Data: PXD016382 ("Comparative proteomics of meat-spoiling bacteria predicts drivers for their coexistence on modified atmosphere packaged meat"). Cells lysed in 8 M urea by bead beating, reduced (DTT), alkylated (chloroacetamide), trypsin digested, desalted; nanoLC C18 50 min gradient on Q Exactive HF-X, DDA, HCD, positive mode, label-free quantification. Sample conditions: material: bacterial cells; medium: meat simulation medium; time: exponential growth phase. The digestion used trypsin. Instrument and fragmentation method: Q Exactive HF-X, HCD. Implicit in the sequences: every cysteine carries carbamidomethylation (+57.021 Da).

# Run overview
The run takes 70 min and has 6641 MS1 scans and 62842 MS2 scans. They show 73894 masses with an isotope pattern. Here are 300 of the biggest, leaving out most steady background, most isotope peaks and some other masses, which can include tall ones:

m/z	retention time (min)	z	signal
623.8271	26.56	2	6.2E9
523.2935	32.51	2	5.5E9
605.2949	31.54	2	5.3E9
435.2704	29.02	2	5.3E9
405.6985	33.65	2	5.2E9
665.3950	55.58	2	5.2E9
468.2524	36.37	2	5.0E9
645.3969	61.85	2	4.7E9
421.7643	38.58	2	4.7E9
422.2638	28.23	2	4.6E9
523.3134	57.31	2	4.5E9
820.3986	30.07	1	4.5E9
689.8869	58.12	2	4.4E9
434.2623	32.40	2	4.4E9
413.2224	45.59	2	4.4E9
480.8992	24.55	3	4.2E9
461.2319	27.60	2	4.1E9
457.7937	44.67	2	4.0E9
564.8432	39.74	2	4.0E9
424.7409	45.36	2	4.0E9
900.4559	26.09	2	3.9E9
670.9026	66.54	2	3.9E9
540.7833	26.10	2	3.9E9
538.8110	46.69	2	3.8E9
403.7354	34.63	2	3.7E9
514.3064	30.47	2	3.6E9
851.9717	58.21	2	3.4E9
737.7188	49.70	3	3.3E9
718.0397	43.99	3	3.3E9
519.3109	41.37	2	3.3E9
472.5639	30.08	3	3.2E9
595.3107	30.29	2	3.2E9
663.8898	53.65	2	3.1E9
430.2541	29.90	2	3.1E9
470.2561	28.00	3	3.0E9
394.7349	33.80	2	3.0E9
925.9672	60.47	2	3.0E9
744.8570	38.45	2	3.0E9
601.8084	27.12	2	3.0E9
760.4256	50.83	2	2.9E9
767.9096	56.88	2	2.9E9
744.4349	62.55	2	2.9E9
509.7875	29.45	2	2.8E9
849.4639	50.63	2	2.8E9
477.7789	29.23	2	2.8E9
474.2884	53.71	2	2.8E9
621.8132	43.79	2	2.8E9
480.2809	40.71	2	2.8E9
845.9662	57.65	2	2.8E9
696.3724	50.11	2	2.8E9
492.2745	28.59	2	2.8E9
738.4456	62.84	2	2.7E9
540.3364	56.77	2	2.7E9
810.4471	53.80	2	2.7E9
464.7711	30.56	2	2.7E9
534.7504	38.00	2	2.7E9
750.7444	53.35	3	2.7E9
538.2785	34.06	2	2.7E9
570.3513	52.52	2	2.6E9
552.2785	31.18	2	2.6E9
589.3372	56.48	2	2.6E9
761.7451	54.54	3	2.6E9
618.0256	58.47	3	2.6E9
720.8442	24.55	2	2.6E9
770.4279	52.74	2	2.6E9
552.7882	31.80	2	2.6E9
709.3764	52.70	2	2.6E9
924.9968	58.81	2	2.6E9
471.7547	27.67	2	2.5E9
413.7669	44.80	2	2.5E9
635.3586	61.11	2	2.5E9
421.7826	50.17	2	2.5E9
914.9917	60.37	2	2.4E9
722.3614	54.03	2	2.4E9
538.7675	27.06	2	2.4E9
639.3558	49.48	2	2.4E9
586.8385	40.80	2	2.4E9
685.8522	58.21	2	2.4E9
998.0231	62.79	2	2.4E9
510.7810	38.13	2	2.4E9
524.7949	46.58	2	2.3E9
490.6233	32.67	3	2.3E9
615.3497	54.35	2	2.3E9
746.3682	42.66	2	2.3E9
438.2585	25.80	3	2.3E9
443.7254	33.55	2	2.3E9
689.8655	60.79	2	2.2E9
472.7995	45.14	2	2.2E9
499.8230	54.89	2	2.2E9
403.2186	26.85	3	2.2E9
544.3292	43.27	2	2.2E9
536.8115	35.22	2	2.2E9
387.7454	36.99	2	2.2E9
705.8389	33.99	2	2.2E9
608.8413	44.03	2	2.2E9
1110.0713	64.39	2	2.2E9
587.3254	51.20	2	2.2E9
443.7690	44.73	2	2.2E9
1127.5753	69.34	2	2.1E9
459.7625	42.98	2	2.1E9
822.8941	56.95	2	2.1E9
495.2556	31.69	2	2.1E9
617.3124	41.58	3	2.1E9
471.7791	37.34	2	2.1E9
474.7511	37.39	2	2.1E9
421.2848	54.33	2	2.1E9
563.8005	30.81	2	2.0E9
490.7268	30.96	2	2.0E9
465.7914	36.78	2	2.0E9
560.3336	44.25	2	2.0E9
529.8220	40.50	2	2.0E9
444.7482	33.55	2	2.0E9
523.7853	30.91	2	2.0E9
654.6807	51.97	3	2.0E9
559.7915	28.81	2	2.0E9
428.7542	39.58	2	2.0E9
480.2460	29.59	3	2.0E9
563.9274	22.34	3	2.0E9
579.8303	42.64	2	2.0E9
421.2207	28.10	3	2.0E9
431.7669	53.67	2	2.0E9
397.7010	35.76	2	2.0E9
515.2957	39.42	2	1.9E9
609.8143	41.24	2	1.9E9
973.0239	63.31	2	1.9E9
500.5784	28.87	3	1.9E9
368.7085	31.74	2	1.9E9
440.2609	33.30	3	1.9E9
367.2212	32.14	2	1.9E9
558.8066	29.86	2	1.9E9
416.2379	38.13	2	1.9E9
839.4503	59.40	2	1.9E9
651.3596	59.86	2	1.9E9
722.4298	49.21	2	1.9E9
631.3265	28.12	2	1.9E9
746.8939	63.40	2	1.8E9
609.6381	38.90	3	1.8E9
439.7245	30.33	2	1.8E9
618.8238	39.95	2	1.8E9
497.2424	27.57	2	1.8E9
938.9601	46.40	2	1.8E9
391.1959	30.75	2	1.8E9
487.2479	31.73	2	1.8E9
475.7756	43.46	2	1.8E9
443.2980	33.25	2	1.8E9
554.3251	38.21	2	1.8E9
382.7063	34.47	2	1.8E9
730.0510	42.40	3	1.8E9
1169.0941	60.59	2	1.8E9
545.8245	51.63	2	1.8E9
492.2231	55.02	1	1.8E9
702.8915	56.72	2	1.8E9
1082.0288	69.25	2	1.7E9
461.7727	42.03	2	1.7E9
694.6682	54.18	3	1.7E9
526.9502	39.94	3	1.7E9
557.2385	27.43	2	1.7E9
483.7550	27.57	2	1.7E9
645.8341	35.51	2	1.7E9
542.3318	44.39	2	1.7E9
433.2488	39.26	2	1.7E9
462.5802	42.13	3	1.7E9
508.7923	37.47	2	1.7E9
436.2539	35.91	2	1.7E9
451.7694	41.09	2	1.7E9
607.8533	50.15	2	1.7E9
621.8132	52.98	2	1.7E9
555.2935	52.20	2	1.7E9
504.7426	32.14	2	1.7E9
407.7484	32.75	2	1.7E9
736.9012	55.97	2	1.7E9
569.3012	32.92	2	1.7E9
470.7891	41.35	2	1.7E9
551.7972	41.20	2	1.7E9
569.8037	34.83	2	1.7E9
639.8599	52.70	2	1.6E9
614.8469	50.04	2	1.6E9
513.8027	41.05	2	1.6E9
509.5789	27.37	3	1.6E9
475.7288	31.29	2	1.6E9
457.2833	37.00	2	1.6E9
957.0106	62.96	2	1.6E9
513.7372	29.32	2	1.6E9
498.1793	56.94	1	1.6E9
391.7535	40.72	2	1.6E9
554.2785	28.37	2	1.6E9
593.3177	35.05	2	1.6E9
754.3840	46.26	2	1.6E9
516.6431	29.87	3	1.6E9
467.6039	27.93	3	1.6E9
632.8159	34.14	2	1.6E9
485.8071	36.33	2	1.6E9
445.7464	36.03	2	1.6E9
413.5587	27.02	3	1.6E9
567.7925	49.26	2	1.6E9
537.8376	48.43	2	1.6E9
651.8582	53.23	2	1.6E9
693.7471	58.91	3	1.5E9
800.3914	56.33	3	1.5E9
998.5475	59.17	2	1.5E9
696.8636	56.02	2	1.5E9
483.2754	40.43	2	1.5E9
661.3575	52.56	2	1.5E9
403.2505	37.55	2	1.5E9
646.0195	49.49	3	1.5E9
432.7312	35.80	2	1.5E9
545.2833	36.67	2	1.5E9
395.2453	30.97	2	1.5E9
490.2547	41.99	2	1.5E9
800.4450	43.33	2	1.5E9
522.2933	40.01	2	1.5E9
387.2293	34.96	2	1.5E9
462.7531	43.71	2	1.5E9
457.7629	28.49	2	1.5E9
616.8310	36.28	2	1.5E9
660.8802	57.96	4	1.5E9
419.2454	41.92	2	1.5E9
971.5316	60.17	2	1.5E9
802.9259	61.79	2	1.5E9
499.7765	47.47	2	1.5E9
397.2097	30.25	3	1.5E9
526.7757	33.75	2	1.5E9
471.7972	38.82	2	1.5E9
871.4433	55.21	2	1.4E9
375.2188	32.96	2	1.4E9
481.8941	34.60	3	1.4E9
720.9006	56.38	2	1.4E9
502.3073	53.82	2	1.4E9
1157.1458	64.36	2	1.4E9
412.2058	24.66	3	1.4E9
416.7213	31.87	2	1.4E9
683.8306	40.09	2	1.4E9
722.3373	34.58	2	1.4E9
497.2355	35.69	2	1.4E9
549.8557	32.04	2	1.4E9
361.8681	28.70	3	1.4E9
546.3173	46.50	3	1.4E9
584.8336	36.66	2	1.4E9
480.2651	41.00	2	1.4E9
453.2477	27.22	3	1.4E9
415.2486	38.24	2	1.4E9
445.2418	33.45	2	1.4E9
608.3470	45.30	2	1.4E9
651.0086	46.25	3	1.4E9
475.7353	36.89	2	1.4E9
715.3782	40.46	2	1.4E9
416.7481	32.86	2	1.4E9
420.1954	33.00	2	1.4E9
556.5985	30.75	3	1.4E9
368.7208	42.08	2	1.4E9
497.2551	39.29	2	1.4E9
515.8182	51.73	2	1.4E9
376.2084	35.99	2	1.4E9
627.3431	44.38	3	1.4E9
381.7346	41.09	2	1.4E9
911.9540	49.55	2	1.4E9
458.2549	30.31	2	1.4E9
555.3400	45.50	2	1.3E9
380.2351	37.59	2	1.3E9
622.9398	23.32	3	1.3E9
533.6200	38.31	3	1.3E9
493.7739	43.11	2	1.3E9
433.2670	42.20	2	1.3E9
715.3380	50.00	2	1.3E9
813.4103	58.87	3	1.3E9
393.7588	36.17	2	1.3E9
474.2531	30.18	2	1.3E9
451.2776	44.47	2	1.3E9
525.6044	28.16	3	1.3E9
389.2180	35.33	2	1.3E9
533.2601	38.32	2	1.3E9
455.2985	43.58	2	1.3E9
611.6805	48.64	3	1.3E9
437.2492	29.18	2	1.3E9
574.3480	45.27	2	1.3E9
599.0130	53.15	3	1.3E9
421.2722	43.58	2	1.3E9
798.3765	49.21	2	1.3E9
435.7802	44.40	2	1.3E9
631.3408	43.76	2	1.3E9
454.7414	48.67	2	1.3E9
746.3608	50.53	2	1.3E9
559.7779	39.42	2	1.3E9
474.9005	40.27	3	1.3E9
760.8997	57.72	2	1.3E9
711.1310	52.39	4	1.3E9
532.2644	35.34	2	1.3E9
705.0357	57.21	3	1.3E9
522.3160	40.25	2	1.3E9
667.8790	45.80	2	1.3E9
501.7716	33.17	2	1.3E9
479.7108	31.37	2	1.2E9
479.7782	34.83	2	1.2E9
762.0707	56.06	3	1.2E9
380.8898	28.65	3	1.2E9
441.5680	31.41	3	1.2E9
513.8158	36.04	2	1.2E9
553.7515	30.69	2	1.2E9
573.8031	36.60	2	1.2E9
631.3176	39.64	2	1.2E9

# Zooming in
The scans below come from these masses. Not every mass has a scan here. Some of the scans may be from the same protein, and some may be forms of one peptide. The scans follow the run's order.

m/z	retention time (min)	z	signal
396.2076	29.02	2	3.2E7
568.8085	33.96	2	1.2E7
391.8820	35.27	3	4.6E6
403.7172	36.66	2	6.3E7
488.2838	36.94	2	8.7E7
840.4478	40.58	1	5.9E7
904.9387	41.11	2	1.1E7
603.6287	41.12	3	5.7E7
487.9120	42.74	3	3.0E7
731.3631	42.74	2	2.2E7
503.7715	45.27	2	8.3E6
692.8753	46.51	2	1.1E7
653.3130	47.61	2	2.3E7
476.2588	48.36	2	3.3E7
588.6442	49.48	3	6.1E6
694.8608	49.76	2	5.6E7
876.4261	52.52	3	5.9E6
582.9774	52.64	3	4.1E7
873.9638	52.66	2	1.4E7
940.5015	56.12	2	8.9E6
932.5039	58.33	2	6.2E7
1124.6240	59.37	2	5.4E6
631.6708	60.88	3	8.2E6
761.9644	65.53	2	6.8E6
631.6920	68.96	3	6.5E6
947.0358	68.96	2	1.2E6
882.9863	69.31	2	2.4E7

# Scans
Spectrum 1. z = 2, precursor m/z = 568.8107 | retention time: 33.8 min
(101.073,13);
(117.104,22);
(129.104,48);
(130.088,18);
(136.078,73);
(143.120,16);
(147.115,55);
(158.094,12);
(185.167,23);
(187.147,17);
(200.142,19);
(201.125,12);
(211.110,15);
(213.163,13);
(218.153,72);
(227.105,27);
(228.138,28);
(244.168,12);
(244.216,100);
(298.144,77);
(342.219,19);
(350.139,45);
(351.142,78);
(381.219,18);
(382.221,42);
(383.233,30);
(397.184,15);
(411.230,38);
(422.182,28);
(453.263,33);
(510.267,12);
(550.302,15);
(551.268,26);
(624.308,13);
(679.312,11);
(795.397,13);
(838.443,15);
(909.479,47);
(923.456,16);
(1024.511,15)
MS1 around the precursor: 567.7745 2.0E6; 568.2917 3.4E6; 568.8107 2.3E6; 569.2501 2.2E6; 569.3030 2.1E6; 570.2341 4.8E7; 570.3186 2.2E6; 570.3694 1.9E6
Best match: VQAANELTYK - 90%
From: Uncharacterized protein (RAK27_02675, A0AAW9JQF5)
What each peak is:
101.073 immonium Q
129.104 y1-H2O
130.088 y1-NH3
136.078 immonium Y
147.115 y1
200.142 a2
211.110 b2-NH3
228.138 b2
411.230 y3
510.267 y9-H2O++
838.443 y7
909.479 y8

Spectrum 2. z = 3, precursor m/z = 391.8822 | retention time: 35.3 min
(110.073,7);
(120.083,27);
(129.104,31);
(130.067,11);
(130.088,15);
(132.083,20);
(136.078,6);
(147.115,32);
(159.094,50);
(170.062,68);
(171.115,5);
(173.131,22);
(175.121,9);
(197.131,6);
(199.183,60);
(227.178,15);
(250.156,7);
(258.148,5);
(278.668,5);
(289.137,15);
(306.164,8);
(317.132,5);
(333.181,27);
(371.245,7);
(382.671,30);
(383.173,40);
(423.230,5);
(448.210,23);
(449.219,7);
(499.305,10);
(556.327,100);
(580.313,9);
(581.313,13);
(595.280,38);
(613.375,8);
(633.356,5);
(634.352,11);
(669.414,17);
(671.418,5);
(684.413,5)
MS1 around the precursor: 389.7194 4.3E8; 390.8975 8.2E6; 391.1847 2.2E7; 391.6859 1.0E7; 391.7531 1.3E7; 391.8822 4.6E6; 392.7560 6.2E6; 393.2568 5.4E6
Best match: AKPDPEIFEK - 90%
From: HAD family phosphatase (RAK27_16300, A0AAW9K307)
What each peak is:
120.083 immonium F
130.067 y2-NH3++
130.088 y1-NH3
147.115 y1
258.148 y2-H2O
333.181 y5++
423.230 y3

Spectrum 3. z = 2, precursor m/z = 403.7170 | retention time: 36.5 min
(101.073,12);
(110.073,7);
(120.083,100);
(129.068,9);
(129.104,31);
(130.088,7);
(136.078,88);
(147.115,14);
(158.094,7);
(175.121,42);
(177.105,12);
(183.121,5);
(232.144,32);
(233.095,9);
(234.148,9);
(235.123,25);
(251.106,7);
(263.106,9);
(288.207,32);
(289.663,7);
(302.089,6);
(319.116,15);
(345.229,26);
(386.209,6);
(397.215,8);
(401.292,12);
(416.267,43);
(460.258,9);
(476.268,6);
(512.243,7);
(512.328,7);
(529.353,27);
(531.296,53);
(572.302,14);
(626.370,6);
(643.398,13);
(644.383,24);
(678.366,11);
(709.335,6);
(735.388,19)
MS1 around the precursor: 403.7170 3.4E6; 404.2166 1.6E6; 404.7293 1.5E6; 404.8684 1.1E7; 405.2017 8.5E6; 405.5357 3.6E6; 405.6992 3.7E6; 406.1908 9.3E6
Best match: AGFDAGIR - 99%
From: HAD family phosphatase (RAK27_16300, A0AAW9K307)
What each peak is:
101.073 a2
120.083 immonium F
129.068 b2
158.094 y1-NH3
175.121 y1
263.106 int(FD)
288.207 y2
345.229 y3
416.267 y4
531.296 y5
678.366 y6
735.388 y7

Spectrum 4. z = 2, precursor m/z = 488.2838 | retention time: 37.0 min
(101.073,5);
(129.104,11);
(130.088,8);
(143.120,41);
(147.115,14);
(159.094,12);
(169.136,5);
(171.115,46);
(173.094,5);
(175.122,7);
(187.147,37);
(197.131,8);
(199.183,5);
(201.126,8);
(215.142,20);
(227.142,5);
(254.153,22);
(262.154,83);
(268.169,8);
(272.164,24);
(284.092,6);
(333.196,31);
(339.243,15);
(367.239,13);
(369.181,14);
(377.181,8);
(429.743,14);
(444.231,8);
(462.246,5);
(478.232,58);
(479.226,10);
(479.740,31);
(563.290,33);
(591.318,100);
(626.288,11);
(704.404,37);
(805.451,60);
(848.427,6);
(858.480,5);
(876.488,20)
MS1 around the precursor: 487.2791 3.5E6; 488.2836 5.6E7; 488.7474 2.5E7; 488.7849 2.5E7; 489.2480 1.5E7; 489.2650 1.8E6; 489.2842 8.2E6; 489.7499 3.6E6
Best match: VATLITDSR - 99%
From: HAD family phosphatase (RAK27_16300, A0AAW9K307)
What each peak is:
143.120 a2
171.115 b2
173.094 int(AT)
175.122 y1
187.147 int(TL-CO)
197.131 int(TL-H2O)
215.142 int(TL)
254.153 b3-H2O
262.154 y2
272.164 b3
367.239 b4-H2O
377.181 y3
429.743 y8-H2O++
478.232 y4
591.318 y5
704.404 y6
805.451 y7
858.480 y8-H2O
876.488 y8

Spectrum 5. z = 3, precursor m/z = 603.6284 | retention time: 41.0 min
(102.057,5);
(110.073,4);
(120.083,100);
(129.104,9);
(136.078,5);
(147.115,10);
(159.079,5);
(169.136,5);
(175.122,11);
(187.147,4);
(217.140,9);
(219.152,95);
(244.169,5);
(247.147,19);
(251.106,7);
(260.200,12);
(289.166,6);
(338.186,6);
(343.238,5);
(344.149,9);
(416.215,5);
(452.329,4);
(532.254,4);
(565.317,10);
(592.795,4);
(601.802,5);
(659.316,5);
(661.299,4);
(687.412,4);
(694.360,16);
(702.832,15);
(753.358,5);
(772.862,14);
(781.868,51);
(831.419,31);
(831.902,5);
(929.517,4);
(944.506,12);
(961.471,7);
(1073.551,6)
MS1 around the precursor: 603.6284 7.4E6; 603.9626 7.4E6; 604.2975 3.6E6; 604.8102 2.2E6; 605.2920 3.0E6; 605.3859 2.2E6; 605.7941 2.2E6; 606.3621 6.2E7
Best match: FVGTSDEELHENLYR - 99%
From: HAD family phosphatase (RAK27_16300, A0AAW9K307)
What each peak is:
102.057 immonium E
110.073 immonium H
120.083 immonium F
136.078 immonium Y
159.079 int(GT)
175.122 y1
219.152 a2
247.147 b2
338.186 y2
416.215 y6++
565.317 y4
592.795 y9-H2O++
601.802 y9++
659.316 y10++
694.360 y5
702.832 y11++
753.358 y12++
772.862 y13-H2O++
781.868 y13++
831.419 y6
944.506 y7
1073.551 y8

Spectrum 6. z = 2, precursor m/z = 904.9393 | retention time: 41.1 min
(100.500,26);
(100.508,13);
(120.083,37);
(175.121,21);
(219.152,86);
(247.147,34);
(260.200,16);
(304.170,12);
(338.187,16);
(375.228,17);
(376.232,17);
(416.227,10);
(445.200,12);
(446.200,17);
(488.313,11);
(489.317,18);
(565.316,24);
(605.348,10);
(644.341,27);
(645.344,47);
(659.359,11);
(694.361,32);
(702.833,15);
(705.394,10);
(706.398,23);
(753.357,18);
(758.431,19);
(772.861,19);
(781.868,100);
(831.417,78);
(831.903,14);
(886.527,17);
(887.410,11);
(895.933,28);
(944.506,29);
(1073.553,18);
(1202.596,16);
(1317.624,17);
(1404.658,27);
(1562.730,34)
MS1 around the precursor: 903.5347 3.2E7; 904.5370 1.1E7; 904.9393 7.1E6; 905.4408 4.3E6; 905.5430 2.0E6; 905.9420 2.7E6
Same neutral mass as scan 5, at another charge and at about the same time. Recurring here: scan 5's y4, y5, y6, y7, y8, y11++, y12++ and y13++.
Best match: FVGTSDEELHENLYR - 99%
From: HAD family phosphatase (RAK27_16300, A0AAW9K307)
What each peak is:
120.083 immonium F
175.121 y1
219.152 a2
247.147 b2
304.170 b3
338.187 y2
565.316 y4
694.361 y5
702.833 y11++
753.357 y12++
772.861 y13-H2O++
781.868 y13++
831.417 y6
895.933 precursor-H2O++
944.506 y7
1073.553 y8
1202.596 y9
1317.624 y10
1404.658 y11
1562.730 y13

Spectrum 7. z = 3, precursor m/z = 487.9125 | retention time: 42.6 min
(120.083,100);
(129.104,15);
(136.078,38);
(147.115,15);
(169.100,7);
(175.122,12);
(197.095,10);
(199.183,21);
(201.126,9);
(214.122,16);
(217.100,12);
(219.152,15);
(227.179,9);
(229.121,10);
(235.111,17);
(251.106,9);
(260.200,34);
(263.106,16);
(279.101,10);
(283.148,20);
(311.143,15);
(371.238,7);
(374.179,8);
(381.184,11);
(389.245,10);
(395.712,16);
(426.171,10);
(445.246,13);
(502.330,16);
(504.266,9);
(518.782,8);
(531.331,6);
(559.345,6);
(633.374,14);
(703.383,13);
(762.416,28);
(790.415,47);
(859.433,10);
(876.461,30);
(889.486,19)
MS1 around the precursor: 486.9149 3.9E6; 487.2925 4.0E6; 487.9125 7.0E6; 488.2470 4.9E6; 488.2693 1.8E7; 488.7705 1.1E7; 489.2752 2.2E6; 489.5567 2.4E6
Best match: FDYFVSGDEVKR - 99%
From: HAD family phosphatase (RAK27_16300, A0AAW9K307)
What each peak is:
120.083 immonium F
136.078 immonium Y
175.122 y1
201.126 int(EV-CO)
229.121 int(EV)
235.111 a2
251.106 int(DY-CO)
263.106 b2
279.101 int(DY)
283.148 int(YF-CO)
311.143 int(YF)
395.712 y7++
426.171 b3
445.246 y8++
518.782 y9++
531.331 y4
703.383 y6
790.415 y7
889.486 y8
Probable co-eluting peptide: VNEMIELK, 2+, precursor 488.27. Ions: y1 147.115, b2 214.122, y2 260.200, y3 389.245, y4 502.330, y5 633.374, y6 762.416, y7 876.461

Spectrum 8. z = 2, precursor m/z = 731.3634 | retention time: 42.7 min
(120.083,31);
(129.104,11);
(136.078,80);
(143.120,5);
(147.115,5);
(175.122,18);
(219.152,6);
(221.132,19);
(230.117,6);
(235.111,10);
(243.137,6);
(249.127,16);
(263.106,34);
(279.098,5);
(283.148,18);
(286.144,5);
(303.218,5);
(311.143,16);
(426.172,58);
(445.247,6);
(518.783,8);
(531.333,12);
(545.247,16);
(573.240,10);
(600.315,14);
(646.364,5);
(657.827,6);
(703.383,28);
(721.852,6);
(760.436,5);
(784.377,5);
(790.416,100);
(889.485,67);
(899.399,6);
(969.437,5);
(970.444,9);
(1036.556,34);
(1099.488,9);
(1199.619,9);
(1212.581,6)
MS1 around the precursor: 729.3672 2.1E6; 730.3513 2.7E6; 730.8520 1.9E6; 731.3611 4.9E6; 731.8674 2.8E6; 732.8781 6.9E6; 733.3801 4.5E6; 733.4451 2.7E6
Same neutral mass as scan 7, in a different charge state and at about the same time. The peaks in common include that scan's b3, y1, y4, y6, y7, y8, y8++ and y9++.
Best match: FDYFVSGDEVKR - 99%
From: HAD family phosphatase (RAK27_16300, A0AAW9K307)
What each peak is:
120.083 immonium F
136.078 immonium Y
175.122 y1
235.111 a2
263.106 b2
283.148 int(YF-CO)
303.218 y2
311.143 int(YF)
426.172 b3
445.247 y8++
518.783 y9++
531.333 y4
545.247 a4
573.240 b4
600.315 y10++
646.364 y5
657.827 y11++
703.383 y6
790.416 y7
889.485 y8
1036.556 y9
1199.619 y10

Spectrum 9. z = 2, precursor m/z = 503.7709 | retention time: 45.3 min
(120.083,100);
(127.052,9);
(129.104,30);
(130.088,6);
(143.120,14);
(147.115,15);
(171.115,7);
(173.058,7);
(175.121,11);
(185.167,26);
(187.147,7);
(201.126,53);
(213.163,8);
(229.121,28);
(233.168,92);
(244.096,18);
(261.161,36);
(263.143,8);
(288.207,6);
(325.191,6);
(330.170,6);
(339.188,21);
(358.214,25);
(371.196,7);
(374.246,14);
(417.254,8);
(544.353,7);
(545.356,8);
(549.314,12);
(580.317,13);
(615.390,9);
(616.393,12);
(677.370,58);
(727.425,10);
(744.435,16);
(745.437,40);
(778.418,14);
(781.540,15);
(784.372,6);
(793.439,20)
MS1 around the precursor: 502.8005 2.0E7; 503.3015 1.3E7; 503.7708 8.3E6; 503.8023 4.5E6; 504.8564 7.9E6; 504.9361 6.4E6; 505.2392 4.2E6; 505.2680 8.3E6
Best match: DLTPYLER - 99%
From: Uncharacterized protein (RAK27_02675, A0AAW9JQF5)
What each peak is:
175.121 y1
201.126 a2
229.121 b2
330.170 b3
339.188 y5++
417.254 y3
580.317 y4
677.370 y5
778.418 y6

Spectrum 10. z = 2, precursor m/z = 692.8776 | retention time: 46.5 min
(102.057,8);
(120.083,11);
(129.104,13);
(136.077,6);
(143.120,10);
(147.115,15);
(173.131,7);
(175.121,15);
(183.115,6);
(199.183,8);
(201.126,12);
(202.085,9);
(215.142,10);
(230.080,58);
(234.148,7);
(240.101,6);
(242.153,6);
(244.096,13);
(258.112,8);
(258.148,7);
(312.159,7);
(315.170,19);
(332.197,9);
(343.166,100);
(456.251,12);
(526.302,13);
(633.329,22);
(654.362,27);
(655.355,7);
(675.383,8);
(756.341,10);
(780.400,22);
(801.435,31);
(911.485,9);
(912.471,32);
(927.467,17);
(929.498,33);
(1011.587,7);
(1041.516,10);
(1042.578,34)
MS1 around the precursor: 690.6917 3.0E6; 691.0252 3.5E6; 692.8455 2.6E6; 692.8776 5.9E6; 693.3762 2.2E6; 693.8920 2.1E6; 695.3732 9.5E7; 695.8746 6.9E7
Best match: NDLIQFGAHLEK - 99%
From: Uncharacterized protein (RAK27_02675, A0AAW9JQF5)
What each peak is:
102.057 immonium E
120.083 immonium F
129.104 y1-H2O
147.115 y1
202.085 a2
230.080 b2
242.153 int(IQ)
258.148 y2-H2O
315.170 a3
343.166 b3
456.251 b4
526.302 y4
654.362 y6
801.435 y7
911.485 y8-H2O
912.471 y8-NH3
929.498 y8
1042.578 y9

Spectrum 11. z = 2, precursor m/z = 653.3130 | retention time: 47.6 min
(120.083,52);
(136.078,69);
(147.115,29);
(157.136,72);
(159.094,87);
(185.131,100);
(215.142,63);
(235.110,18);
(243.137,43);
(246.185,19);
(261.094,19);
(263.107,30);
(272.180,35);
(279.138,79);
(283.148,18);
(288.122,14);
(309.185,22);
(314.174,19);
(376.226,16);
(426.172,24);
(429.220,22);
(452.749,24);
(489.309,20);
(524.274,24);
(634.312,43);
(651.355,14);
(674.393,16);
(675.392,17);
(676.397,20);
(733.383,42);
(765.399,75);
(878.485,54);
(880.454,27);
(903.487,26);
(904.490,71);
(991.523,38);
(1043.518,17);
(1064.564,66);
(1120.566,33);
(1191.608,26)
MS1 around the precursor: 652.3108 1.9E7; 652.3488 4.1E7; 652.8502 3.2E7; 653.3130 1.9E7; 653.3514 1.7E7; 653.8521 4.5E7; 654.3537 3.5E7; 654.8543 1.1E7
Against scan 8, this peptide measures about 156.10 Da lighter. Shared peaks include that scan's b2 and b3. Moved by the same mass: that scan's y2 to 147.115 (y1 here), y7 to 634.312 (y6 here), y8 to 733.383 (y7 here), y9 to 880.454 (y8 here), y10 to 1043.518 (y9 here).
Best match: FDYFVSGDEVK - 99%
From: HAD family phosphatase (RAK27_16300, A0AAW9K307)
What each peak is:
120.083 immonium F
136.078 immonium Y
147.115 y1
235.110 a2
246.185 y2
263.107 b2
426.172 b3
634.312 y6
733.383 y7
880.454 y8
1043.518 y9
Probable co-eluting peptide: IAESPMWLQTK, 2+, precursor 652.35. Ions: b2 185.131, b3 314.174, y3 376.226, y4 489.309, y5 675.392, y7 903.487

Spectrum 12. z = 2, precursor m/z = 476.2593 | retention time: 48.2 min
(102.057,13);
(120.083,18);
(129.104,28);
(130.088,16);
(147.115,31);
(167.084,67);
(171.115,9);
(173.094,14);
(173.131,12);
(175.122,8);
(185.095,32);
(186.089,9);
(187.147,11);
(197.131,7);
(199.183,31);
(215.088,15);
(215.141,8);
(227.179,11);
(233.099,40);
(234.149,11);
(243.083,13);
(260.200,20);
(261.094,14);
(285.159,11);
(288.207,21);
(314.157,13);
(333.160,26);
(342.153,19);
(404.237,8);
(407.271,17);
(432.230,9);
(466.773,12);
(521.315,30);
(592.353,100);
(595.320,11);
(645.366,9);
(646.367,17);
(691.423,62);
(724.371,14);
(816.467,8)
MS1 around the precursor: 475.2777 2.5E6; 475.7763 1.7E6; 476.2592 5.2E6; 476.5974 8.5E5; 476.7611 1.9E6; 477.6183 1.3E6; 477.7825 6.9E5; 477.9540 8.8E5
Best match: EMVANFLK - 99%
From: HAD family phosphatase (RAK27_16300, A0AAW9K307)
What each peak is:
102.057 a1
120.083 immonium F
129.104 y1-H2O
130.088 y1-NH3
147.115 y1
171.115 int(VA)
186.089 int(AN)
233.099 a2
243.083 b2-H2O
260.200 y2
261.094 b2
285.159 int(VAN)
333.160 int(ANF)
342.153 b3-H2O
407.271 y3
432.230 int(VANF)
521.315 y4
592.353 y5
691.423 y6

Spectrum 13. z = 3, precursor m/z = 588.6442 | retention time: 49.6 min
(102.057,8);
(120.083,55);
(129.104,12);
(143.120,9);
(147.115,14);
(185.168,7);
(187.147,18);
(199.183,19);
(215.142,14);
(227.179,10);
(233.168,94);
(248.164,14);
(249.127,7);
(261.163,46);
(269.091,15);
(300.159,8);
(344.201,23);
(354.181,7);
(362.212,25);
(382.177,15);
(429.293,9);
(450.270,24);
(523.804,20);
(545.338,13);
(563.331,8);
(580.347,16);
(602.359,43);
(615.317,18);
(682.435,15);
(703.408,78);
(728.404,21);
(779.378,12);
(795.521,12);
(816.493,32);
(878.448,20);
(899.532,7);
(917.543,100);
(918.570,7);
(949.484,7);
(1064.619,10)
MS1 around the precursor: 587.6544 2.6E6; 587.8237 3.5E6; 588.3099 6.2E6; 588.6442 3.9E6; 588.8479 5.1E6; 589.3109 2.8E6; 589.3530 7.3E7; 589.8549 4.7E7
Best match: TRLDEIVEDEGLM[+15.9949]VK via the M+1 peak - 55% or another sequence or form - 45%
From: HAD family phosphatase (RAK27_16300, A0AAW9K307), if the peptide is right
What each peak is:
147.115 y1
563.331 y5
615.317 b5
728.404 b6

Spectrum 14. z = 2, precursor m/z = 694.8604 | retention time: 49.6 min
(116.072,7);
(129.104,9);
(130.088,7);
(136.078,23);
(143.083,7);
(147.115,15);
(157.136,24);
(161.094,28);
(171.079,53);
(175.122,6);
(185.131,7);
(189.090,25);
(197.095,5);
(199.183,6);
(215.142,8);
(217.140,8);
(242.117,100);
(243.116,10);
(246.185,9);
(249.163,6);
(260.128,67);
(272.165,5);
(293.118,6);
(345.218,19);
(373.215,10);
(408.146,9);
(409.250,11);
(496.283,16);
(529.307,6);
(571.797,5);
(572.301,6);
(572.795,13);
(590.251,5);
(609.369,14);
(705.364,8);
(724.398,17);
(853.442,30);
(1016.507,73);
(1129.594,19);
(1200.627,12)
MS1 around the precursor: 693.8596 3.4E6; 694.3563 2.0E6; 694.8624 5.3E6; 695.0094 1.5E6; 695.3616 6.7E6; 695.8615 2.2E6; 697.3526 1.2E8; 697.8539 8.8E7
Best match: TSAIYEDLSYVK - 99%
From: HAD family phosphatase (RAK27_16300, A0AAW9K307)
What each peak is:
129.104 y1-H2O
130.088 y1-NH3
136.078 immonium Y
147.115 y1
157.136 int(AI-CO)
161.094 a2
171.079 b2-H2O
185.131 int(AI)
189.090 b2
242.117 b3-H2O
246.185 y2
260.128 b3
272.165 int(SAI)
293.118 int(YE)
345.218 a4
373.215 b4
408.146 int(YED)
409.250 y3
496.283 y4
609.369 y5
724.398 y6
853.442 y7
1016.507 y8
1129.594 y9
1200.627 y10

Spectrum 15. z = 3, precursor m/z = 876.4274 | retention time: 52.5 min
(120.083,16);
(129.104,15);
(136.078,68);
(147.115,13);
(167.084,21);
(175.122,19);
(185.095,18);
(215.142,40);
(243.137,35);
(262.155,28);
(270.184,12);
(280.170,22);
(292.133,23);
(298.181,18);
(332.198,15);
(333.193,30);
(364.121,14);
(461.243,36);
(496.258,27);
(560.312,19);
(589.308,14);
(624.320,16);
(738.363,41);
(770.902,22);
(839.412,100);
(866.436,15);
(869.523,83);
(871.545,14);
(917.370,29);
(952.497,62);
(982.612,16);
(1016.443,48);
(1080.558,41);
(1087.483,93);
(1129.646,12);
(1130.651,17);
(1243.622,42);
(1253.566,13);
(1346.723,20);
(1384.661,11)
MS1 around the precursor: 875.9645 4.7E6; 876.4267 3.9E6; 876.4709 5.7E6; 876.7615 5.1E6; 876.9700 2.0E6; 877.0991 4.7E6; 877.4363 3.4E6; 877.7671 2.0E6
Best match: FTDHTADEVAPSIYQLTNQYASR - 99%
From: Uncharacterized protein (RAK27_02675, A0AAW9JQF5)
What each peak is:
120.083 immonium F
136.078 immonium Y
167.084 int(PS-H2O)
175.122 y1
185.095 int(PS)
215.142 int(LT)
262.155 y2
280.170 int(PSI-H2O)
292.133 int(YQ)
298.181 int(PSI)
333.193 y3
496.258 y4
589.308 int(PSIYQ)
624.320 y5
738.363 y6
770.902 y13++
839.412 y7
917.370 b8
952.497 y8
1016.443 b9
1080.558 y9
1087.483 b10
1243.622 y10
1253.566 b12-H2O
1384.661 b13
Probable co-eluting peptide: EIYSEM[+15.9949]LPVLVEGQK, 2+, precursor 875.96. Ions: y1 147.115, b2 243.137, y3 332.198, y4 461.243, y5 560.312, y8 869.523, y9 982.612, y10 1129.646

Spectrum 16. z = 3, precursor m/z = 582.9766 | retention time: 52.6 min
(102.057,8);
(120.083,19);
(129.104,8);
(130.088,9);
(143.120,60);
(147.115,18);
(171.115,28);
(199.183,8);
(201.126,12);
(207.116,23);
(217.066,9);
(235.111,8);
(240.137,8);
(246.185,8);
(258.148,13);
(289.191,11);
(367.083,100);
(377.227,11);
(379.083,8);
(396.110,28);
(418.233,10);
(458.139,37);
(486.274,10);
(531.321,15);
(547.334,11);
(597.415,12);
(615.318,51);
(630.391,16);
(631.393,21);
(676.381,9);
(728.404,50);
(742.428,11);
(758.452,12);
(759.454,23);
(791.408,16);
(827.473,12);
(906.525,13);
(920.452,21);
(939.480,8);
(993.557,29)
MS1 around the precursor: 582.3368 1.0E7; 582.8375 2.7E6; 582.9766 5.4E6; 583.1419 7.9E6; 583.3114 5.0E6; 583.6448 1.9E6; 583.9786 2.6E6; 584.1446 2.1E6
Best match: TRLDEIVEDEGLMVK - 99%
From: HAD family phosphatase (RAK27_16300, A0AAW9K307)
What each peak is:
102.057 immonium E
129.104 y1-H2O
130.088 y1-NH3
147.115 y1
246.185 y2
377.227 y3
486.274 b4
547.334 y5
615.318 b5
676.381 y6
728.404 b6
791.408 y7
827.473 b7
920.452 y8
Probable co-eluting peptide: GLSFQVLEAAK, 2+, precursor 581.83. Ions: b2 171.115, b3 258.148, y3 289.191, y4 418.233, y5 531.321, y6 630.391, y7 758.452

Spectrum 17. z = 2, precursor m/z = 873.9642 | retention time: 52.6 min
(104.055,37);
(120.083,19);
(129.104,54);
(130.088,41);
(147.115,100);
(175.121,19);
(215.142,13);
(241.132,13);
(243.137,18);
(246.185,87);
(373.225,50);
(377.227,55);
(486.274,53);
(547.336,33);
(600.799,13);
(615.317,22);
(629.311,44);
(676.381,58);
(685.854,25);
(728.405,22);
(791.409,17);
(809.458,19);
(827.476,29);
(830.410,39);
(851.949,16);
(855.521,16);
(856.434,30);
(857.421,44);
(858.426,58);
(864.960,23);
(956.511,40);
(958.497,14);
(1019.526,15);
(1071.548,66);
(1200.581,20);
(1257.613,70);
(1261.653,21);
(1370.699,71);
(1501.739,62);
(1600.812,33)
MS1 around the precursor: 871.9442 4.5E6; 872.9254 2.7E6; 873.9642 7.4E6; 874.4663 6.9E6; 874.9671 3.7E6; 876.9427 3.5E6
The same neutral mass as scan 16, at another charge and at about the same time. The peaks in common include scan 16's b6, b7, y1, y2, y3, y5, y6 and y7.
Best match: TRLDEIVEDEGLMVK - 99%
From: HAD family phosphatase (RAK27_16300, A0AAW9K307)
What each peak is:
104.055 immonium M
129.104 y1-H2O
130.088 y1-NH3
147.115 y1
215.142 int(EI-CO)
241.132 b2-NH3
243.137 int(EI)
246.185 y2
377.227 y3
486.274 b4
547.336 y5
600.799 b10++
615.317 b5
629.311 b11++
676.381 y6
685.854 b12++
728.405 b6
791.409 y7
809.458 b7-H2O
827.476 b7
864.960 precursor-H2O++
956.511 b8
1019.526 y9
1071.548 b9
1200.581 b10
1257.613 b11
1261.653 y11
1370.699 b12
1501.739 b13
1600.812 b14

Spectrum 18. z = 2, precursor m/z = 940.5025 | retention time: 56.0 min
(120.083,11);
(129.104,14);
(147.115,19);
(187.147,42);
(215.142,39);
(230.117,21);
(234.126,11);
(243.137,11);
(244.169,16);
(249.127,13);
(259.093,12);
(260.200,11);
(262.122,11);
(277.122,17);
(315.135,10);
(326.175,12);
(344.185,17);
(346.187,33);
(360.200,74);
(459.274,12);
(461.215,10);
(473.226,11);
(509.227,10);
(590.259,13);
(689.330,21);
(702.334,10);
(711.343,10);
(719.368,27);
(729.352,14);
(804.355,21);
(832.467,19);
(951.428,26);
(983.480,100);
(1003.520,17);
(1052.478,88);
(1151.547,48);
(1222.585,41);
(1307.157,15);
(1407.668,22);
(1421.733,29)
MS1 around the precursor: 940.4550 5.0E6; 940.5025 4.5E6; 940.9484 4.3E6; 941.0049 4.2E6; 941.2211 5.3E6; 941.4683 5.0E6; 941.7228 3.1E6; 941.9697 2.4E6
Best match: VIM[+15.9949]VPDLIPPSPEAEEK - 90%
From: HAD family phosphatase (RAK27_16300, A0AAW9K307)
What each peak is:
129.104 y1-H2O
147.115 y1
326.175 int(PDL)
360.200 b3
459.274 b4
702.334 y6
983.480 y9
1421.733 y13
Probable co-eluting peptide: TLEEGQAVTFDVEDGNR, 2+, precursor 940.45. Ions: b2 215.142, b3 344.185, y3 346.187, y4 461.215, b4 473.226, y5 590.259, y6 689.330, b7 729.352, y7 804.355, y8 951.428, y9 1052.478, y10 1151.547, y11 1222.585, y13 1407.668

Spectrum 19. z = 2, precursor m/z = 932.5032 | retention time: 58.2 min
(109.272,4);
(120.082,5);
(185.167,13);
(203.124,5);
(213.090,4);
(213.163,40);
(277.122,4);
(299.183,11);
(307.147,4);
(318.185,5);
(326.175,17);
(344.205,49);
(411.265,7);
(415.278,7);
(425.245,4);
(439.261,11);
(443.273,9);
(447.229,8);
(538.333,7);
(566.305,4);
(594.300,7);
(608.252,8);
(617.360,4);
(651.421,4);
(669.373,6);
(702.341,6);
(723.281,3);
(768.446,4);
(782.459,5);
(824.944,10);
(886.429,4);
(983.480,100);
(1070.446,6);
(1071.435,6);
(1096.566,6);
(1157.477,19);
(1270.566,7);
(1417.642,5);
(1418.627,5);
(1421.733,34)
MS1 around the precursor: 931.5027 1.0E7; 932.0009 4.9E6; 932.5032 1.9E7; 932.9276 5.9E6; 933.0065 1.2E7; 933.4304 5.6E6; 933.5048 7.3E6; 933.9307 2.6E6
Compared with scan 18, the neutral mass is about 16.00 Da lighter. Recurring here: that scan's y6, y9 and y13. Moved by the same mass: scan 18's b3 to 344.205, b4 to 443.273.
Best match: VIMVPDLIPPSPEAEEK - 90%
From: HAD family phosphatase (RAK27_16300, A0AAW9K307)
What each peak is:
185.167 a2
213.090 int(PD)
213.163 b2
326.175 int(PDL)
344.205 b3
415.278 a4
425.245 int(VPDL)
439.261 int(PDLI)
443.273 b4
702.341 y6
768.446 b7
886.429 y8
983.480 y9
1096.566 y10
1421.733 y13

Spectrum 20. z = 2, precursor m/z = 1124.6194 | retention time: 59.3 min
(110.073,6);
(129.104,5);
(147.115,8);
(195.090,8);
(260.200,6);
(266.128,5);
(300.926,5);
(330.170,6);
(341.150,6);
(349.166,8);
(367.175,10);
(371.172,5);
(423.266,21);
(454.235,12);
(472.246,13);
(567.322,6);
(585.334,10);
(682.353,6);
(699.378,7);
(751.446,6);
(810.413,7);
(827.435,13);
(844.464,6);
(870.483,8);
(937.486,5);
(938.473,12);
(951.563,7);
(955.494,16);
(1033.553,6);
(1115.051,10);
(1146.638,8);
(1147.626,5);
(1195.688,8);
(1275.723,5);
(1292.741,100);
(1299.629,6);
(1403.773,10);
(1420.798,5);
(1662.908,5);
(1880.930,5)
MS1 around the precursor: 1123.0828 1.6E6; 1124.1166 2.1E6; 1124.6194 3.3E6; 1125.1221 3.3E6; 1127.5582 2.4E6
Best match: AALSELNQQPPFSLNTIYIK via the M+1 peak - 99%
From: Uncharacterized protein (RAK27_02675, A0AAW9JQF5)
What each peak is:
129.104 y1-H2O
147.115 y1
260.200 y2
330.170 int(LSE)
371.172 int(NQQ)
423.266 y3
454.235 b5-H2O
472.246 b5
567.322 b6-H2O
585.334 b6
682.353 b7-NH3
699.378 b7
751.446 y6
810.413 b8-NH3
827.435 b8
937.486 b9-H2O
938.473 b9-NH3
951.563 y8
955.494 b9
1195.688 y10
1275.723 y11-NH3
1292.741 y11
1403.773 y12-NH3
1420.798 y12
1662.908 y14

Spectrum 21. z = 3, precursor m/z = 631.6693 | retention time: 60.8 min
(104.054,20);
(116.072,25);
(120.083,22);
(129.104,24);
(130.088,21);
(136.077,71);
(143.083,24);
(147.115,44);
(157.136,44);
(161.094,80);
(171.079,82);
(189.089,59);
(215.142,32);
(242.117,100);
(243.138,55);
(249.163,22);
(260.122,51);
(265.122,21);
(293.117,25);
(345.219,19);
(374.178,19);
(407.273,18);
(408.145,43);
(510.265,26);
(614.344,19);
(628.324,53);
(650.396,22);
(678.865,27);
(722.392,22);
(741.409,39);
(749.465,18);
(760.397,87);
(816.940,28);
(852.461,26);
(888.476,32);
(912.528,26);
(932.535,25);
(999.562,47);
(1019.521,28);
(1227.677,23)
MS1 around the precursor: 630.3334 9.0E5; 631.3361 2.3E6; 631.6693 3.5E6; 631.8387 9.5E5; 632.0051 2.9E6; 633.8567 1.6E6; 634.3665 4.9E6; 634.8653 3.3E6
Best match: TSAIYEDLSYVKDFIK via the M+1 peak - 99%
From: HAD family phosphatase (RAK27_16300, A0AAW9K307)
What each peak is:
120.083 immonium F
129.104 y1-H2O
130.088 y1-NH3
136.077 immonium Y
147.115 y1
161.094 a2
171.079 b2-H2O
189.089 b2
242.117 b3-H2O
265.122 int(YE-CO)
293.117 int(YE)
407.273 y3
408.145 int(YED)
614.344 y10++
650.396 y5
678.865 y11++
749.465 y6
760.397 y12++
816.940 y13++
852.461 y14++
912.528 y7
999.562 y8
1227.677 y10

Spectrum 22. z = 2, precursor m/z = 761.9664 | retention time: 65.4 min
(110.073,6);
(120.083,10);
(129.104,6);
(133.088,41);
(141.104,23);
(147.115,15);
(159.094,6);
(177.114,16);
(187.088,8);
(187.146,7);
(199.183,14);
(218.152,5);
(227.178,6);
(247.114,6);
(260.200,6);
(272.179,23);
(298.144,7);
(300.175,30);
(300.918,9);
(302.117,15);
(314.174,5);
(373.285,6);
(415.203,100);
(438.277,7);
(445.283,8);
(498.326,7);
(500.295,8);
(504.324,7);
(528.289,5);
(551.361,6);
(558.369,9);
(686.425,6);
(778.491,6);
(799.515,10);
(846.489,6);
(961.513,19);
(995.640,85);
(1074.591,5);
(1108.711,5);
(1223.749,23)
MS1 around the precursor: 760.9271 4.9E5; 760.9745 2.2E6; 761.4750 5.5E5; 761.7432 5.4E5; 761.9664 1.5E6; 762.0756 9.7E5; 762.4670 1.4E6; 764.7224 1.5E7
Best match: LWDLPVLQINIAK - 99%
From: Uncharacterized protein (RAK27_02675, A0AAW9JQF5)
What each peak is:
129.104 y1-H2O
147.115 y1
159.094 immonium W
218.152 y2
272.179 a2
300.175 b2
302.117 int(WD)
415.203 b3
438.277 int(PVLQ)
445.283 y4
498.326 y9++
500.295 a4
528.289 b4
551.361 int(PVLQI)
558.369 y5
686.425 y6
799.515 y7
995.640 y9
1108.711 y10
1223.749 y11

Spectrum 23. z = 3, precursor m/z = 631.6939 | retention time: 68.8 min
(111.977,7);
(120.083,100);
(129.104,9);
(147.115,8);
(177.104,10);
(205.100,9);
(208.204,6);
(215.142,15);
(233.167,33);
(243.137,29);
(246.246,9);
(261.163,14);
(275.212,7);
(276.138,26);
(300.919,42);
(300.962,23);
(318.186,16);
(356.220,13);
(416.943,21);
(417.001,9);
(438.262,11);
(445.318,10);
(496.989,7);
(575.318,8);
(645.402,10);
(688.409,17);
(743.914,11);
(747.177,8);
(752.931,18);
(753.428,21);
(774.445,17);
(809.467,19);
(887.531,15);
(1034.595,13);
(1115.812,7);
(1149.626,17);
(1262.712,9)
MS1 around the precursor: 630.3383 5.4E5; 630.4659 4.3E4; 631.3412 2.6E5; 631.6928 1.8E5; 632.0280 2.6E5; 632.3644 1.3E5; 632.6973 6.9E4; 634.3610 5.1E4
Best match: AGFIELLDFLEAEGIKK - 99%
From: HAD family phosphatase (RAK27_16300, A0AAW9K307)
What each peak is:
120.083 immonium F
129.104 y1-H2O
147.115 y1
177.104 int(GF-CO)
205.100 int(GF)
215.142 int(IE-CO)
233.167 int(FI-CO)
243.137 int(IE)
261.163 int(FI)
275.212 y2
276.138 b3
318.186 int(GFI)
356.220 int(IEL)
445.318 y4
575.318 y10++
645.402 y6
688.409 y12++
743.914 y13-H2O++
752.931 y13++
753.428 y13++ 13C
774.445 y7
809.467 y14++
887.531 y8
1034.595 y9
1149.626 y10
1262.712 y11

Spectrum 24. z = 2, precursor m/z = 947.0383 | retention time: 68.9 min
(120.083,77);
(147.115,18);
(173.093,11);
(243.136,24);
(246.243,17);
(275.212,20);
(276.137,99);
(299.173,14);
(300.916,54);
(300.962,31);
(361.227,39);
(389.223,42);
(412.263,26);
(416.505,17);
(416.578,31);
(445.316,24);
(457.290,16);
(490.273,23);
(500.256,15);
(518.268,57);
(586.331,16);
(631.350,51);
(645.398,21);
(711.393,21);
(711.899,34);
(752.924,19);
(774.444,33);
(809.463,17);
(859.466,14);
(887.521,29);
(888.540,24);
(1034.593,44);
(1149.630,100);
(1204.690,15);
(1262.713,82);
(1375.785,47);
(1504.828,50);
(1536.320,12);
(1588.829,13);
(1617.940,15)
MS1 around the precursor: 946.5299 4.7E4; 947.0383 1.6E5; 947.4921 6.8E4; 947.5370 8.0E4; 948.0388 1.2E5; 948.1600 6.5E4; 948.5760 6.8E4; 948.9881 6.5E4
Same neutral mass as scan 23, at another charge and at about the same time. Recurring here: that scan's y6, y7, y8, y9, y10, y11, y13++ and y14++.
Best match: AGFIELLDFLEAEGIKK - 99%
From: HAD family phosphatase (RAK27_16300, A0AAW9K307)
What each peak is:
120.083 immonium F
147.115 y1
243.136 int(IE)
275.212 y2
276.137 b3
361.227 a4
389.223 b4
445.316 y4
490.273 a5
500.256 b5-H2O
518.268 b5
631.350 b6
645.398 y6
752.924 y13++
774.444 y7
809.463 y14++
859.466 b8
887.521 y8
1034.593 y9
1149.630 y10
1262.713 y11
1375.785 y12
1504.828 y13
1617.940 y14

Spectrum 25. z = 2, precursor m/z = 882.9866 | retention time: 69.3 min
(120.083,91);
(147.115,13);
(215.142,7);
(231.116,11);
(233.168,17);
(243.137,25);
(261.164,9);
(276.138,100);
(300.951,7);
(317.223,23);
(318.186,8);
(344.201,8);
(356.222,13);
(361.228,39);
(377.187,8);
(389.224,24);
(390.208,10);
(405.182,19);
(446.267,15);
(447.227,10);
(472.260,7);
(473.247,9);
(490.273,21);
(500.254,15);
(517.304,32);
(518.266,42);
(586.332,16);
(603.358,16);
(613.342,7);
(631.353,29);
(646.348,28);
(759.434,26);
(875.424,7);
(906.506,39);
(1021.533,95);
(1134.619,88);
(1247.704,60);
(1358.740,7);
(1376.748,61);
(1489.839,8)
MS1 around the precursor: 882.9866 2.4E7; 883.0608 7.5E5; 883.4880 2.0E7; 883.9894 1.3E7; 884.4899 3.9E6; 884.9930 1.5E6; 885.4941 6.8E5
Against scan 23, this peptide measures about 128.10 Da lighter. Shared peaks include that scan's b3 and y1. Moved by the same mass: that scan's y4 to 317.223 (y3 here), y6 to 517.304 (y5 here), y7 to 646.348 (y6 here), y8 to 759.434 (y7 here), y9 to 906.506 (y8 here).
Best match: AGFIELLDFLEAEGIK - 99%
From: HAD family phosphatase (RAK27_16300, A0AAW9K307)
What each peak is:
120.083 immonium F
147.115 y1
215.142 int(IE-CO)
233.168 int(FI-CO)
243.137 int(IE)
261.164 int(FI)
276.138 b3
317.223 y3
318.186 int(GFI)
356.222 int(IEL)
361.228 a4
389.224 b4
390.208 int(FIE)
446.267 y4
447.227 int(GFIE)
490.273 a5
500.254 b5-H2O
517.304 y5
518.266 b5
603.358 a6
613.342 b6-H2O
631.353 b6
646.348 y6
759.434 y7
906.506 y8
1021.533 y9
1134.619 y10
1247.704 y11
1358.740 y12-H2O
1376.748 y12
1489.839 y13

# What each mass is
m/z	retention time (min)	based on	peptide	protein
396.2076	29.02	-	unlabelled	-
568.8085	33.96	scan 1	VQAANELTYK	Uncharacterized protein (A0AAW9JQF5)
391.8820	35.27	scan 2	AKPDPEIFEK	HAD family phosphatase (A0AAW9K307)
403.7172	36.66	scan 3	AGFDAGIR	HAD family phosphatase (A0AAW9K307)
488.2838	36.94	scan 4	VATLITDSR	HAD family phosphatase (A0AAW9K307)
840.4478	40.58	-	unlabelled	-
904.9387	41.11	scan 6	FVGTSDEELHENLYR	HAD family phosphatase (A0AAW9K307)
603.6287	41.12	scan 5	FVGTSDEELHENLYR	HAD family phosphatase (A0AAW9K307)
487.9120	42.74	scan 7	FDYFVSGDEVKR	HAD family phosphatase (A0AAW9K307)
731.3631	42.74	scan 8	FDYFVSGDEVKR	HAD family phosphatase (A0AAW9K307)
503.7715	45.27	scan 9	DLTPYLER	Uncharacterized protein (A0AAW9JQF5)
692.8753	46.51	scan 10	NDLIQFGAHLEK	Uncharacterized protein (A0AAW9JQF5)
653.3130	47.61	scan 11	FDYFVSGDEVK	HAD family phosphatase (A0AAW9K307)
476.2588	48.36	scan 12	EMVANFLK	HAD family phosphatase (A0AAW9K307)
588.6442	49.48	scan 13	TRLDEIVEDEGLM[+15.9949]VK via the M+1 peak (uncertain)	HAD family phosphatase (A0AAW9K307), if the peptide is right
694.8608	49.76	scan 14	TSAIYEDLSYVK	HAD family phosphatase (A0AAW9K307)
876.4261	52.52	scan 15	FTDHTADEVAPSIYQLTNQYASR	Uncharacterized protein (A0AAW9JQF5)
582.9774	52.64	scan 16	TRLDEIVEDEGLMVK	HAD family phosphatase (A0AAW9K307)
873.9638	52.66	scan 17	TRLDEIVEDEGLMVK	HAD family phosphatase (A0AAW9K307)
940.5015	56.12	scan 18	VIM[+15.9949]VPDLIPPSPEAEEK	HAD family phosphatase (A0AAW9K307)
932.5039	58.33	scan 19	VIMVPDLIPPSPEAEEK	HAD family phosphatase (A0AAW9K307)
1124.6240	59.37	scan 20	AALSELNQQPPFSLNTIYIK via the M+1 peak	Uncharacterized protein (A0AAW9JQF5)
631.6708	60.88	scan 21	TSAIYEDLSYVKDFIK via the M+1 peak	HAD family phosphatase (A0AAW9K307)
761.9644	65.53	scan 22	LWDLPVLQINIAK	Uncharacterized protein (A0AAW9JQF5)
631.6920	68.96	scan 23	AGFIELLDFLEAEGIKK	HAD family phosphatase (A0AAW9K307)
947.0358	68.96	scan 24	AGFIELLDFLEAEGIKK	HAD family phosphatase (A0AAW9K307)
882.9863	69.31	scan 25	AGFIELLDFLEAEGIK	HAD family phosphatase (A0AAW9K307)

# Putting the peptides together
- Scans 1, 9, 10, 15, 20 and 22: 6 peptides of Uncharacterized protein (RAK27_02675, A0AAW9JQF5). These scans cover residues 74-81, 122-134, 156-178, 184-195, 214-223 and 272-291 of its 347 residues.
- Scans 2, 3, 4, 5, 6, 7, 8, 11, 12, 14, 16, 17, 18, 19, 21, 23, 24 and 25: 13 peptides of HAD family phosphatase (RAK27_16300, A0AAW9K307). These scans cover residues 45-59, 67-107, 116-123, 131-152 and 176-216 of its 220 residues. Scan 13 may belong here too.